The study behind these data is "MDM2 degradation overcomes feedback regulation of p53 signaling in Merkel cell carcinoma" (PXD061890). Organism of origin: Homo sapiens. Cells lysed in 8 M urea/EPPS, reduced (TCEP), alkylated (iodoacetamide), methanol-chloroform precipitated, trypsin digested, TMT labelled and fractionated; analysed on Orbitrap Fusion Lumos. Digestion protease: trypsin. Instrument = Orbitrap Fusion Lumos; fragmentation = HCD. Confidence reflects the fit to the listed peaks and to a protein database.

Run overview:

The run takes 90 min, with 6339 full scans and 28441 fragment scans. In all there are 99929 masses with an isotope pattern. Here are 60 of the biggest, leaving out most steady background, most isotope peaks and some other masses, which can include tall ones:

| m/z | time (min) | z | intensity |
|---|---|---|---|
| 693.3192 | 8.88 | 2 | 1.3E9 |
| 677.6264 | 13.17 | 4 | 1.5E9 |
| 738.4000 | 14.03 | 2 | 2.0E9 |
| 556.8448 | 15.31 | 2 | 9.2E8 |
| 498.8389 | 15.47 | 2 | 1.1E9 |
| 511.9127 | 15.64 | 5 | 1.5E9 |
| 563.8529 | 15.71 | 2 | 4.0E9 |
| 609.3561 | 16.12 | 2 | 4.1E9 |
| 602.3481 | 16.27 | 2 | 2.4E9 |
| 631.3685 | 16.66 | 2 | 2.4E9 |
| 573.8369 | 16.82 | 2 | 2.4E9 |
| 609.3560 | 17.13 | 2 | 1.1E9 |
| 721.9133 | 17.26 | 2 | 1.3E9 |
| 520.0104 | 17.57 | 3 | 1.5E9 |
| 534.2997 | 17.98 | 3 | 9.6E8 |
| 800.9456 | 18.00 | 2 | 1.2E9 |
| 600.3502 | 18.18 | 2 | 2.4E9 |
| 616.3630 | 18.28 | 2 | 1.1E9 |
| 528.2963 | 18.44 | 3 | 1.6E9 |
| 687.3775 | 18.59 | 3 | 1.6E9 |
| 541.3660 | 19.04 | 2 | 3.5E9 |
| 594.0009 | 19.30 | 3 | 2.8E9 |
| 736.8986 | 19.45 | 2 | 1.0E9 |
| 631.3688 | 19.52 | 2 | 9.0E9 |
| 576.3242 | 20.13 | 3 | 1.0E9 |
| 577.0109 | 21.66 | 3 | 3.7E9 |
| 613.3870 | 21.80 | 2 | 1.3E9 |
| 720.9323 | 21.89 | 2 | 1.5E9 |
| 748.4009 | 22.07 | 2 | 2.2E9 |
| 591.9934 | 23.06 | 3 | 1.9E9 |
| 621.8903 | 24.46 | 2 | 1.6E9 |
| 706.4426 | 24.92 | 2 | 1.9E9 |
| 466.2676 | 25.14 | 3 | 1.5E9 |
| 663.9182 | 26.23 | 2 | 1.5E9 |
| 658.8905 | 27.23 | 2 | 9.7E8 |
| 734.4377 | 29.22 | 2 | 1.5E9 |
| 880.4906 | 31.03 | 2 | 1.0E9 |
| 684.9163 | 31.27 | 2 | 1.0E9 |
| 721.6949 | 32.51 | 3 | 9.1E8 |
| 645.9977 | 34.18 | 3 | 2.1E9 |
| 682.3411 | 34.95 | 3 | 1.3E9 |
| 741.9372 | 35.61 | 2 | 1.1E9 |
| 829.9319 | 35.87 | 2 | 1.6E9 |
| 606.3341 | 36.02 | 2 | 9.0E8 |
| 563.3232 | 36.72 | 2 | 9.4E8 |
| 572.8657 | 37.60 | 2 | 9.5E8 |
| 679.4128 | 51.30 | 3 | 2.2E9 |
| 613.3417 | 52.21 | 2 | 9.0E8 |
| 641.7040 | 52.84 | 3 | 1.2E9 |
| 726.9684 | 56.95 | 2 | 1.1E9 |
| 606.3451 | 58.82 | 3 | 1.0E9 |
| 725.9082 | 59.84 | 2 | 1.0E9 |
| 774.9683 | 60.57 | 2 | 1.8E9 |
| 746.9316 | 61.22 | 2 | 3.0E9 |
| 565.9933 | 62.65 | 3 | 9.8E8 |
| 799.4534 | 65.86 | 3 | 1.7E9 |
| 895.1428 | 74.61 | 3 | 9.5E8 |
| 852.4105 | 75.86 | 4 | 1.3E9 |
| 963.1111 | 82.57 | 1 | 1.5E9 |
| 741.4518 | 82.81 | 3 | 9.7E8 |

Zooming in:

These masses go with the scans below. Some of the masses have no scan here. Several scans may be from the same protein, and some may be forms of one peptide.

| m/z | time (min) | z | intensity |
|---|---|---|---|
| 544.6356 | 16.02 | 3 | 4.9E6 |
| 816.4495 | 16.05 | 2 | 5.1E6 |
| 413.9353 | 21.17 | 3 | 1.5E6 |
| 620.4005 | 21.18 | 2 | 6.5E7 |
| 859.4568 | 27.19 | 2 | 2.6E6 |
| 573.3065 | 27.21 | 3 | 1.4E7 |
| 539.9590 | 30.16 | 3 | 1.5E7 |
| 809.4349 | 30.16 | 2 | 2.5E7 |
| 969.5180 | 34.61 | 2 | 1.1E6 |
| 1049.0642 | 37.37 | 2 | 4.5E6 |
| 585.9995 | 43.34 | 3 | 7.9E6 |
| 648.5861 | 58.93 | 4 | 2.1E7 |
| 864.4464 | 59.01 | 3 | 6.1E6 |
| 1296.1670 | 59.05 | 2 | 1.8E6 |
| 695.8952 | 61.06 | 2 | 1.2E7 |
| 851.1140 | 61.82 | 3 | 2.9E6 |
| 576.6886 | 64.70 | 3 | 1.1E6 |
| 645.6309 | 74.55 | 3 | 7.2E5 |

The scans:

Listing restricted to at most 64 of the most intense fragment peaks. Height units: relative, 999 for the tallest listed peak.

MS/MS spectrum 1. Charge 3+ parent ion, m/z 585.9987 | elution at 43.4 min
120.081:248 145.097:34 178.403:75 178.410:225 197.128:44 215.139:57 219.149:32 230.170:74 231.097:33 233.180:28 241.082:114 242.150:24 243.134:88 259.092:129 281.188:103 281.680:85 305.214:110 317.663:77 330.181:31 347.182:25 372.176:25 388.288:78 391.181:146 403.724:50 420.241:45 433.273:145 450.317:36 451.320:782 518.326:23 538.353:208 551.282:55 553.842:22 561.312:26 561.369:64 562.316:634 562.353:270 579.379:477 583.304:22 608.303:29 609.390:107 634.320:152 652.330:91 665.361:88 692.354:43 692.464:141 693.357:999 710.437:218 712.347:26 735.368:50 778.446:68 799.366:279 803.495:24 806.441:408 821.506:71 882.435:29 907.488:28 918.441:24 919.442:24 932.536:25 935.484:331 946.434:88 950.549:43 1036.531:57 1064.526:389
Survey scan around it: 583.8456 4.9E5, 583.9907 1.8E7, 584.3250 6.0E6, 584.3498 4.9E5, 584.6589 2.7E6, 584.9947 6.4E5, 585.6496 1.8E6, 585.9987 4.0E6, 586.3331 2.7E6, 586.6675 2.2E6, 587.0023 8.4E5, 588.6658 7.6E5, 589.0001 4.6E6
Proposed peptide: (+304.21)-QEMIEELQK(+304.21) (firm, 99%)
Peak assignments:
- 215.139: internal IE-CO
- 231.097: internal EE-CO
- 241.082: internal EE-H2O
- 242.150: internal LQ
- 243.134: internal IE
- 259.092: internal EE
- 281.680: y2-NH3(2+)
- 305.214: cleaved tag
- 372.176: internal IEE
- 433.273: b1
- 451.320: y1
- 561.369: y2-H2O
- 562.316: b2
- 562.353: y2-NH3
- 579.379: y2
- 665.361: a3
- 692.464: y3
- 693.357: b3
- 778.446: a4
- 803.495: y4-H2O
- 806.441: b4
- 821.506: y4
- 907.488: a5
- 932.536: y5-H2O
- 935.484: b5
- 950.549: y5
- 1036.531: a6
- 1064.526: b6
Another precursor seems to contribute: (+304.21)-DMTM(+15.99)FVTASK(+304.21)/3 at m/z 585.65, with y2 538.353, b2 551.282, y3 609.390, b3 652.330, y4 710.437, b4 799.366, b5 946.434

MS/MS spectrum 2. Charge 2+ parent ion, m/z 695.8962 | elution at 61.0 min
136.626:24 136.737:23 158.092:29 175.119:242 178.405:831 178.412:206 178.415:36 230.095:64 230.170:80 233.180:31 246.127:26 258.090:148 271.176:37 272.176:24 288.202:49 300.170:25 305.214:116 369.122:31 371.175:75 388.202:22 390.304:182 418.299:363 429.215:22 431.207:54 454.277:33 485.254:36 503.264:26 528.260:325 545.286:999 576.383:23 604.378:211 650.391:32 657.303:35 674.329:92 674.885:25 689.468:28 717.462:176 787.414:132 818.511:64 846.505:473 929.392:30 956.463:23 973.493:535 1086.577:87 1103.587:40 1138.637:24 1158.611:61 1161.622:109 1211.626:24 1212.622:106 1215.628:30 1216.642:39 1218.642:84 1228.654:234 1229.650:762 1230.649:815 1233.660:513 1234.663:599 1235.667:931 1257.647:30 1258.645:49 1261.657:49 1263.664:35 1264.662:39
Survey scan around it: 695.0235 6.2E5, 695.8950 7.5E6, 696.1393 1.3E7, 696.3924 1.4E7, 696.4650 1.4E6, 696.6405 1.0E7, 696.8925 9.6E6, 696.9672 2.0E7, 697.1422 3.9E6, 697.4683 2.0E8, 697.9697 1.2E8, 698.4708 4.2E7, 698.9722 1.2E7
Proposed peptide: (+304.21)-IWLEPC(+57.02)IR (firm, 99%)
Peak assignments:
- 158.092: y1-NH3
- 175.119: y1
- 271.176: y2-NH3
- 288.202: y2
- 305.214: cleaved tag
- 371.175: internal PC(+57.02)I
- 390.304: a1
- 418.299: b1
- 429.215: internal WLE
- 431.207: y3-NH3
- 528.260: y4-NH3
- 545.286: y4
- 576.383: a2
- 604.378: b2
- 657.303: y5-NH3
- 674.329: y5
- 689.468: a3
- 717.462: b3
- 787.414: y6
- 818.511: a4
- 846.505: b4
- 956.463: y7-NH3
- 973.493: y7
- 1103.587: b6

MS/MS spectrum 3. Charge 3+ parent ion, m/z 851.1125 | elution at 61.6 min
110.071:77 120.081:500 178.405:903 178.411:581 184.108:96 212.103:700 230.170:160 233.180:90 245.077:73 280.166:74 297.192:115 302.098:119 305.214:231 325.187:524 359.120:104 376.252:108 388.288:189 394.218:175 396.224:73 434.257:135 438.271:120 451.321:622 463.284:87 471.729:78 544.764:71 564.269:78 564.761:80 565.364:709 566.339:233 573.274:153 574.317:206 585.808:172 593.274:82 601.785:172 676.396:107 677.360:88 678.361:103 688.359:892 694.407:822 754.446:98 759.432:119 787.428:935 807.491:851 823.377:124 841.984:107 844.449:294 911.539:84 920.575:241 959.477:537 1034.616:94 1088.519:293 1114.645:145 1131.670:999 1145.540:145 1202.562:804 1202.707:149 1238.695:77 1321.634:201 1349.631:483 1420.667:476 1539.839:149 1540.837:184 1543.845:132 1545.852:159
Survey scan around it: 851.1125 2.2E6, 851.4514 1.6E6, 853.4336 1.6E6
Proposed peptide: (+304.21)-DAT(-18.01)NVGDEGGFAPNILENK(+304.21) (tentative, 55%); else (+304.21)-D(-18.01)ATNVGDEGGFAPNILENK(+304.21) (speculative, 30%)
Too few site-determining ions to place the modification firmly.
Peak assignments (first sequence):
- 120.081: imm. F
- 184.108: internal PN-CO
- 212.103: internal PN
- 245.077: internal DE
- 302.098: internal GDE
- 305.214: cleaved tag
- 325.187: internal PNI
- 359.120: internal GDEG
- 396.224: internal APNI
- 438.271: internal PNIL
- 451.321: y1
- 463.284: a2
- 565.364: y2
- 566.339: y7(2+)
- 574.317: b3
- 676.396: y3-H2O
- 688.359: b4
- 694.407: y3
- 759.432: a5
- 787.428: b5
- 807.491: y4
- 844.449: b6
- 920.575: y5
- 959.477: b7
- 1034.616: y6
- 1088.519: b8
- 1114.645: y7-NH3
- 1131.670: y7
- 1145.540: b9
- 1202.562: b10
- 1202.707: y8
- 1321.634: a11
- 1349.631: b11
- 1420.667: b12

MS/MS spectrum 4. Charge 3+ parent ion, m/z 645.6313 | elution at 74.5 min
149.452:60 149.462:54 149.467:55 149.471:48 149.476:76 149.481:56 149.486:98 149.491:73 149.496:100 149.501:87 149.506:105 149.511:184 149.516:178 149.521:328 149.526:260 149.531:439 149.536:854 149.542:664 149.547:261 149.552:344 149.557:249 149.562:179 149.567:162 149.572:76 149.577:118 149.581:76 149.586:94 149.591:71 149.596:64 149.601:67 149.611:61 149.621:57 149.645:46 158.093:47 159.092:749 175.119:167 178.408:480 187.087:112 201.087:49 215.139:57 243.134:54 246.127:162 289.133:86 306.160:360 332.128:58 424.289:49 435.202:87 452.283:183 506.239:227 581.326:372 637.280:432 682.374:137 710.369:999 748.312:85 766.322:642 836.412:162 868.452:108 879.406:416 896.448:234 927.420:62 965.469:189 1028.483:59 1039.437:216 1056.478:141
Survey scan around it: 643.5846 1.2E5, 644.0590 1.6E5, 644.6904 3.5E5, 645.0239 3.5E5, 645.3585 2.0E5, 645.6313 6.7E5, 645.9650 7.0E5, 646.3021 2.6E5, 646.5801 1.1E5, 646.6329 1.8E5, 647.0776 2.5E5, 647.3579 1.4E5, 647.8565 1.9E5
Proposed peptide: (+304.21)-FEEWC(+57.02)IEMAEMR (firm, 99%)
Peak assignments:
- 158.093: y1-NH3
- 159.092: imm. W
- 175.119: y1
- 201.087: internal AE
- 215.139: internal IE-CO
- 243.134: internal IE
- 289.133: y2-NH3
- 306.160: y2
- 332.128: internal EMA
- 424.289: a1
- 435.202: y3
- 452.283: b1
- 506.239: y4
- 581.326: b2
- 637.280: y5
- 682.374: a3
- 710.369: b3
- 748.312: y6-H2O
- 766.322: y6
- 868.452: a4
- 879.406: y7
- 896.448: b4
- 1028.483: a5
- 1039.437: y8
- 1056.478: b5

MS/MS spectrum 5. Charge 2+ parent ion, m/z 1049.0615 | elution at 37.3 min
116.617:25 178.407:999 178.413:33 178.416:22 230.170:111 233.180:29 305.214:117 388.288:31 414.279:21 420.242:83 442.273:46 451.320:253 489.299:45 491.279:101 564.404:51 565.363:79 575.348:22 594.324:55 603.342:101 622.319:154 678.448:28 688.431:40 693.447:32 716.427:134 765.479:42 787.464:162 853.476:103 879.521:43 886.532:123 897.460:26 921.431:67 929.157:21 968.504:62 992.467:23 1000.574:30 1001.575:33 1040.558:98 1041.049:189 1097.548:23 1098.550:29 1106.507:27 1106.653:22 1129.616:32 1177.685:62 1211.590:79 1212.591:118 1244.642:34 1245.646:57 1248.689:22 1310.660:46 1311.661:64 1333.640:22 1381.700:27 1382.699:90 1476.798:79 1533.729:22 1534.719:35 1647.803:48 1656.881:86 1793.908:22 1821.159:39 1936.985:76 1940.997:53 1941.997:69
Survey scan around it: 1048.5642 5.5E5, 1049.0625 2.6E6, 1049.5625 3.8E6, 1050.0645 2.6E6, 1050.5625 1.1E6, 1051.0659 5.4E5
Proposed peptide: (+304.21)-PSNLAVNEDC(+57.02)ELK(+304.21) (firm, 99%)
Peak assignments:
- 305.214: cleaved tag
- 451.320: y1
- 489.299: b2
- 564.404: y2
- 575.348: a3
- 603.342: b3
- 688.431: a4
- 693.447: y3
- 716.427: b4
- 787.464: b5
- 853.476: y4
- 886.532: b6
- 968.504: y5
- 1000.574: b7
- 1001.575: b7+i
- 1097.548: y6
- 1098.550: y6+i
- 1129.616: b8
- 1211.590: y7
- 1244.642: b9
- 1310.660: y8
- 1311.661: y8+i
- 1381.700: y9
- 1533.729: b11
- 1534.719: b11+i

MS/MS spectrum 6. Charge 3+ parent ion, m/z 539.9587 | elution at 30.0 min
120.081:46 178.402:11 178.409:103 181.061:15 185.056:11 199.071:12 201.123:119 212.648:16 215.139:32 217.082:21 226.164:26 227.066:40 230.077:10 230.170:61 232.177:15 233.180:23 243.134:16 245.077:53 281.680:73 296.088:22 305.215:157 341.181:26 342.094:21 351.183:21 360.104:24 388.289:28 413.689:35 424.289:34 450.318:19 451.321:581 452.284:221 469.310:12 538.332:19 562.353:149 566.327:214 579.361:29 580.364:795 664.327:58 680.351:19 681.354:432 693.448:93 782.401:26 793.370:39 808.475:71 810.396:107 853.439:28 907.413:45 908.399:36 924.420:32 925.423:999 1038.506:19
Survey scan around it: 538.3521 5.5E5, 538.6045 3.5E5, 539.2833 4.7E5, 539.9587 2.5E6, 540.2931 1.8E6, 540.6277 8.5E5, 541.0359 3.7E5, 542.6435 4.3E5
Proposed peptide: (+304.21)-FNDEDIEK(+304.21) (firm, 99%)
Peak assignments:
- 120.081: imm. F
- 215.139: internal IE-CO
- 217.082: internal DE-CO
- 226.164: y1(2+)
- 227.066: internal DE-H2O
- 230.077: internal ND
- 243.134: internal IE
- 245.077: internal DE
- 281.680: y2-H2O(2+)
- 305.215: cleaved tag
- 342.094: internal DED-H2O
- 360.104: internal DED
- 424.289: a1
- 451.321: y1
- 452.284: b1
- 538.332: a2
- 562.353: y2-H2O
- 566.327: b2
- 580.364: y2
- 664.327: b3-NH3
- 681.354: b3
- 693.448: y3
- 782.401: a4
- 793.370: b4-NH3
- 808.475: y4
- 810.396: b4
- 907.413: b5-H2O
- 908.399: b5-NH3
- 925.423: b5
- 1038.506: b6

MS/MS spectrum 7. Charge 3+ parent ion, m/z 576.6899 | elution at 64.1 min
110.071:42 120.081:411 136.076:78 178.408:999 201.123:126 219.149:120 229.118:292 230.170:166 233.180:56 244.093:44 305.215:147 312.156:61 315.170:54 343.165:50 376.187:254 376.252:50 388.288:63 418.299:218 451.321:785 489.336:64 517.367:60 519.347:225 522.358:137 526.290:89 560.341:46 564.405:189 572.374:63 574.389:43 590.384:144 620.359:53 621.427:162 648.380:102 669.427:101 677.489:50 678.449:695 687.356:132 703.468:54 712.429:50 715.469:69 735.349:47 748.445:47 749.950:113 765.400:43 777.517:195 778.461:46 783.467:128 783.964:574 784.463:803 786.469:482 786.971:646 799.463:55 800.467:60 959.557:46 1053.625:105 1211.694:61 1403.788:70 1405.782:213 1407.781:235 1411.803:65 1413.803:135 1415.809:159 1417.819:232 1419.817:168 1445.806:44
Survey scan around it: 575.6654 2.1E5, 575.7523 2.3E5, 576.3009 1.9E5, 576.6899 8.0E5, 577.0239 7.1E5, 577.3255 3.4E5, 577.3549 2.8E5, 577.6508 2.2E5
Proposed peptide: (+304.21)-LVGTPGAELLK(+304.21) with a sodium ion in place of a proton (+21.982 Da) (unlocalised) (tentative, 40%)
Peak assignments:
- 305.215: cleaved tag
- 418.299: b1
- 451.321: y1
- 517.367: b2
- 564.405: y2
- 574.389: b3
- 677.489: y3
- 1053.625: y7
- 1211.694: y9

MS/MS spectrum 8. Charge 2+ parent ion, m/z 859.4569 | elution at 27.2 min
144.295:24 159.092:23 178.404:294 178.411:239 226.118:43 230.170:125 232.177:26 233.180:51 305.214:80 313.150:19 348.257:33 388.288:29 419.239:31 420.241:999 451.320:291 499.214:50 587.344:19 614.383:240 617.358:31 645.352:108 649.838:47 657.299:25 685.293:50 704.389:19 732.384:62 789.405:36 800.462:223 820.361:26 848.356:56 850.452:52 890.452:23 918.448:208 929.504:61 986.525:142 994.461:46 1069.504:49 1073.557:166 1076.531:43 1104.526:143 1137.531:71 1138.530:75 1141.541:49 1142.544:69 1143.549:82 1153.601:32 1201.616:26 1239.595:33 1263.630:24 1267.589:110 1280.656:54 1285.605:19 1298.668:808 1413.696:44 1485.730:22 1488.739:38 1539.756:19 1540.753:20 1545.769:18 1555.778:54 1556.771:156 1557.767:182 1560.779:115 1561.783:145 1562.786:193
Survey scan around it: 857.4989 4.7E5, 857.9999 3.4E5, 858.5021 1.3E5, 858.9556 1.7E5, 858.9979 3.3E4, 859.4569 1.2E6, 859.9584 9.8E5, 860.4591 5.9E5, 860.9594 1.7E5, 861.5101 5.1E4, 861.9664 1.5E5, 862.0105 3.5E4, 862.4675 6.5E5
Proposed peptide: (+304.21)-DPQSGEWYK(+304.21) (firm, 99%)
Peak assignments:
- 159.092: imm. W
- 226.118: internal PQ
- 305.214: cleaved tag
- 313.150: internal PQS
- 420.241: b1
- 451.320: y1
- 499.214: internal PQSGE
- 614.383: y2
- 617.358: a3
- 645.352: b3
- 649.838: y8(2+)
- 685.293: internal PQSGEW
- 704.389: a4
- 732.384: b4
- 789.405: b5
- 800.462: y3
- 850.452: precursor-H2O(2+)
- 890.452: a6
- 918.448: b6
- 929.504: y4
- 986.525: y5
- 1073.557: y6
- 1076.531: a7
- 1104.526: b7
- 1201.616: y7
- 1239.595: a8
- 1267.589: b8
- 1280.656: y8-H2O
- 1298.668: y8

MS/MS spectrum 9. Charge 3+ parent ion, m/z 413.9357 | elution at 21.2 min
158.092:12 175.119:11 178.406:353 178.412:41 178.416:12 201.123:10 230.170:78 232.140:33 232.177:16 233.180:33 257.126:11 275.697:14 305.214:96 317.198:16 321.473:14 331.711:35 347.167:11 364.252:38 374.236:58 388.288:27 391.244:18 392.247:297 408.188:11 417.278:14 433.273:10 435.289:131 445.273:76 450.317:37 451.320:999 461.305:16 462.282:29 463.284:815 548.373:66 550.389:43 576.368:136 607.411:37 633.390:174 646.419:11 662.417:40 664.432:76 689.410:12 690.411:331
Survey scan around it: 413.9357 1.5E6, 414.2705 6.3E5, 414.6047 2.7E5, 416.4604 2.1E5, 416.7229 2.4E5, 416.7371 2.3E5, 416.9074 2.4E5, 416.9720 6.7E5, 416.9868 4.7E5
Proposed peptide: (+304.21)-LASGGVK(+304.21) (good, 90%)
Peak assignments:
- 275.697: y2(2+)
- 305.214: cleaved tag
- 451.320: y1
- 548.373: a3
- 550.389: y2
- 576.368: b3
- 607.411: y3
- 633.390: b4
- 646.419: y4-H2O
- 662.417: a5
- 664.432: y4
- 690.411: b5

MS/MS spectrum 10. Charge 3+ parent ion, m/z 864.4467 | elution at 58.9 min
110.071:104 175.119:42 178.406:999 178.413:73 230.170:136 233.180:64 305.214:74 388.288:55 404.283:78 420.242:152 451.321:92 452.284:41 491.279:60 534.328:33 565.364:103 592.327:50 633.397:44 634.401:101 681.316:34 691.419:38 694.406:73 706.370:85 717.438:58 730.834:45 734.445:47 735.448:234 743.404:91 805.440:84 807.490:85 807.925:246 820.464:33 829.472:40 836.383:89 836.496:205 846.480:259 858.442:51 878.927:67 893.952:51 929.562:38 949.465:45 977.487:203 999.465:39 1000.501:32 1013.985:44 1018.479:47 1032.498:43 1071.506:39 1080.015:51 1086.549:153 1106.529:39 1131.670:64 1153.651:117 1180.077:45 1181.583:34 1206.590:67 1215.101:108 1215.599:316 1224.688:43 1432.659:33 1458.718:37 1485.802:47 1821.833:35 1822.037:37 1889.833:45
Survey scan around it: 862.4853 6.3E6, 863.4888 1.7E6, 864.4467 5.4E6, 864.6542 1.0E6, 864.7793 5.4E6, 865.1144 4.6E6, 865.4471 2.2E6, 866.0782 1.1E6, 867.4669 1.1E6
Proposed peptide: (+304.21)-DATNVGDEGGFAPNILENK(+304.21) with a sodium ion in place of a proton (+21.982 Da) (unlocalised) (good, 90%)
Peak assignments:
- 305.214: cleaved tag
- 420.242: b1
- 451.321: y1
- 491.279: b2
- 565.364: y2
- 592.327: b3
- 706.370: b4
- 743.404: y11(2+)
- 805.440: b5
- 807.925: y12(2+)
- 829.472: y4
- 858.442: precursor-H2O(3+)
- 893.952: y14(2+)
- 977.487: b7
- 1000.501: y16(2+)
- 1086.549: y18(2+)
- 1106.529: b8
- 1153.651: y7
- 1224.688: y8
- 1485.802: y11

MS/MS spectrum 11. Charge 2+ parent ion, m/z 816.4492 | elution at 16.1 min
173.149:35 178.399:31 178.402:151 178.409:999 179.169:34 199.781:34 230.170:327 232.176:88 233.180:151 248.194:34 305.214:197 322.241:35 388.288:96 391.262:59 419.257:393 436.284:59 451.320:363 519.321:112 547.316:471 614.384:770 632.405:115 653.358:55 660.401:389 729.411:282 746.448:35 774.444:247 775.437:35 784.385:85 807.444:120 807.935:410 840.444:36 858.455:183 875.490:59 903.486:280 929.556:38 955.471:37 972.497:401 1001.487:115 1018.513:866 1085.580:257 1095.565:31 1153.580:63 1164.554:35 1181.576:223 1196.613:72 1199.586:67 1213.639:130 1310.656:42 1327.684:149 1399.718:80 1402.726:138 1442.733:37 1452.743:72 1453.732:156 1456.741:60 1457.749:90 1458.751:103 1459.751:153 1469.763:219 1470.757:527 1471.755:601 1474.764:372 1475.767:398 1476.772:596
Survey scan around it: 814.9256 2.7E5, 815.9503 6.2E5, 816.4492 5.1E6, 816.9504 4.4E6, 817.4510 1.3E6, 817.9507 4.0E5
Proposed peptide: (+304.21)-NQLNEDYK(+304.21) (firm, 99%)
Peak assignments:
- 305.214: cleaved tag
- 391.262: a1
- 419.257: b1
- 451.320: y1
- 519.321: a2
- 547.316: b2
- 614.384: y2
- 632.405: a3
- 660.401: b3
- 729.411: y3
- 746.448: a4
- 774.444: b4
- 807.444: precursor-H2O(2+)
- 807.935: precursor-NH3(2+)
- 840.444: y4-H2O
- 858.455: y4
- 875.490: a5
- 903.486: b5
- 955.471: y5-NH3
- 972.497: y5
- 1001.487: b6-NH3
- 1018.513: b6
- 1085.580: y6
- 1153.580: a7
- 1164.554: b7-NH3
- 1181.576: b7
- 1196.613: y7-NH3
- 1213.639: y7

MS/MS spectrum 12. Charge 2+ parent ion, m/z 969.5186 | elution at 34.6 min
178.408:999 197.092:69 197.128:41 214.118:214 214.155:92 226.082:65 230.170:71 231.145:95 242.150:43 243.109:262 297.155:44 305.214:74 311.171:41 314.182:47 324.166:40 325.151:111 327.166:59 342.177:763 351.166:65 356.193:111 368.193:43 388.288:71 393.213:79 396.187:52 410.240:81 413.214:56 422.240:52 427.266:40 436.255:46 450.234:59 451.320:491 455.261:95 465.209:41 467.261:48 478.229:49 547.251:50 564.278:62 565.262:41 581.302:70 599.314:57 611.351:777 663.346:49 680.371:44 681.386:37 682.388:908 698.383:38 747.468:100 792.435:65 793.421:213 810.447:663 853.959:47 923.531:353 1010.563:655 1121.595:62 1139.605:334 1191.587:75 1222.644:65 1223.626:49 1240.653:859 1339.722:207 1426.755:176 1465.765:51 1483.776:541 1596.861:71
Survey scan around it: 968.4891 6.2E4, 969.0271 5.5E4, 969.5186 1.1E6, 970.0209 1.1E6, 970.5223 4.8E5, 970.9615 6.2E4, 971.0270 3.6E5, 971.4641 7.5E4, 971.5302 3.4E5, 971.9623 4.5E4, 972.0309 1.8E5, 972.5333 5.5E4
Proposed peptide: VNQIGSVTESLQAC(+57.02)K(+304.21) (fair, 70%); else VNQIGSVTESIQAC(+57.02)K(+304.21) (speculative, 30%)
The I/L forms fit the peaks equally well.
Peak assignments (first sequence):
- 197.092: b2-NH3
- 214.118: b2
- 214.155: internal QI-CO
- 242.150: internal QI
- 243.109: internal NQ
- 305.214: cleaved tag
- 314.182: a3
- 324.166: b3-H2O
- 325.151: b3-NH3
- 342.177: b3
- 356.193: internal NQI
- 413.214: internal NQIG
- 427.266: a4
- 451.320: y1
- 455.261: b4
- 581.302: b6-H2O
- 599.314: b6
- 611.351: y2
- 680.371: b7-H2O
- 682.388: y3
- 698.383: b7
- 792.435: y4-H2O
- 793.421: y4-NH3
- 810.447: y4
- 853.959: y13-H2O(2+)
- 923.531: y5
- 1010.563: y6
- 1121.595: y7-H2O
- 1139.605: y7
- 1222.644: y8-H2O
- 1223.626: y8-NH3
- 1240.653: y8
- 1339.722: y9
- 1426.755: y10
- 1465.765: y11-H2O
- 1483.776: y11
- 1596.861: y12

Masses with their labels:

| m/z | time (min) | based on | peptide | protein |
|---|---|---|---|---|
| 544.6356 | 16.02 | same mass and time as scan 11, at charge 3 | (+304.21)-NQLNEDYK(+304.21) | USP48 |
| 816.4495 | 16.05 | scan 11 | (+304.21)-NQLNEDYK(+304.21) | USP48 |
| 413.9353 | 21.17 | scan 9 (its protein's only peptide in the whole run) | (+304.21)-LASGGVK(+304.21) | STS (rests on one peptide) |
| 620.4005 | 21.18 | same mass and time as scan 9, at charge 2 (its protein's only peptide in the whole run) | (+304.21)-LASGGVK(+304.21) | STS (rests on one peptide) |
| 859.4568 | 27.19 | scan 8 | (+304.21)-DPQSGEWYK(+304.21) | USP48 |
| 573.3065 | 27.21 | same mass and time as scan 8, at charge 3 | (+304.21)-DPQSGEWYK(+304.21) | USP48 |
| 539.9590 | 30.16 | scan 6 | (+304.21)-FNDEDIEK(+304.21) | USP48 |
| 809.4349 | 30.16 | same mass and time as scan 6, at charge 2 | (+304.21)-FNDEDIEK(+304.21) | USP48 |
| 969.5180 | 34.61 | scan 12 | VNQIGSVTESLQAC(+57.02)K(+304.21) (I or L uncertain) | ENO1 (or a close relative) |
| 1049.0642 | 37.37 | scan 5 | (+304.21)-PSNLAVNEDC(+57.02)ELK(+304.21) | MAPK14 |
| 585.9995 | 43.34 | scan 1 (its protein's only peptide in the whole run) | (+304.21)-QEMIEELQK(+304.21) | ERCC3 (rests on one peptide) |
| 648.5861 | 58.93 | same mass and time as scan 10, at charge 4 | (+304.21)-DATNVGDEGGFAPNILENK(+304.21) + a sodium ion in place of a proton (+21.982 Da) (site open) | ENO1 |
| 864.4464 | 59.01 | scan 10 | (+304.21)-DATNVGDEGGFAPNILENK(+304.21) plus a sodium ion in place of a proton (+21.982 Da), site not determined | ENO1 |
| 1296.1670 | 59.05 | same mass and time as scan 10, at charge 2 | (+304.21)-DATNVGDEGGFAPNILENK(+304.21) + a sodium ion in place of a proton (+21.982 Da) (site open) | ENO1 |
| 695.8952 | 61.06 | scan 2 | (+304.21)-IWLEPC(+57.02)IR | USP48 |
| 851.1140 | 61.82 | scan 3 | (+304.21)-DAT(-18.01)NVGDEGGFAPNILENK(+304.21) (site uncertain) | ENO1 |
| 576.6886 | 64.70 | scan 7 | (+304.21)-LVGTPGAELLK(+304.21) + a sodium ion in place of a proton (+21.982 Da) (site open) (only a guess) | MAPK14, if the peptide is right |
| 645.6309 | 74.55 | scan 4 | (+304.21)-FEEWC(+57.02)IEMAEMR | USP48 |

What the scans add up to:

- Scans 2, 4, 6, 8 and 11: 5 peptides of Ubiquitin carboxyl-terminal hydrolase 48 (USP48, Q86UV5). These scans cover residues 34-41, 360-376, 447-458 and 569-576 of its 1035 residues.
- Scans 3, 10 and 12: 2 peptides of Alpha-enolase (ENO1, P06733). These scans cover residues 203-221 and 344-358 of its 434 residues. 1 of the peptides could also come from a close relative.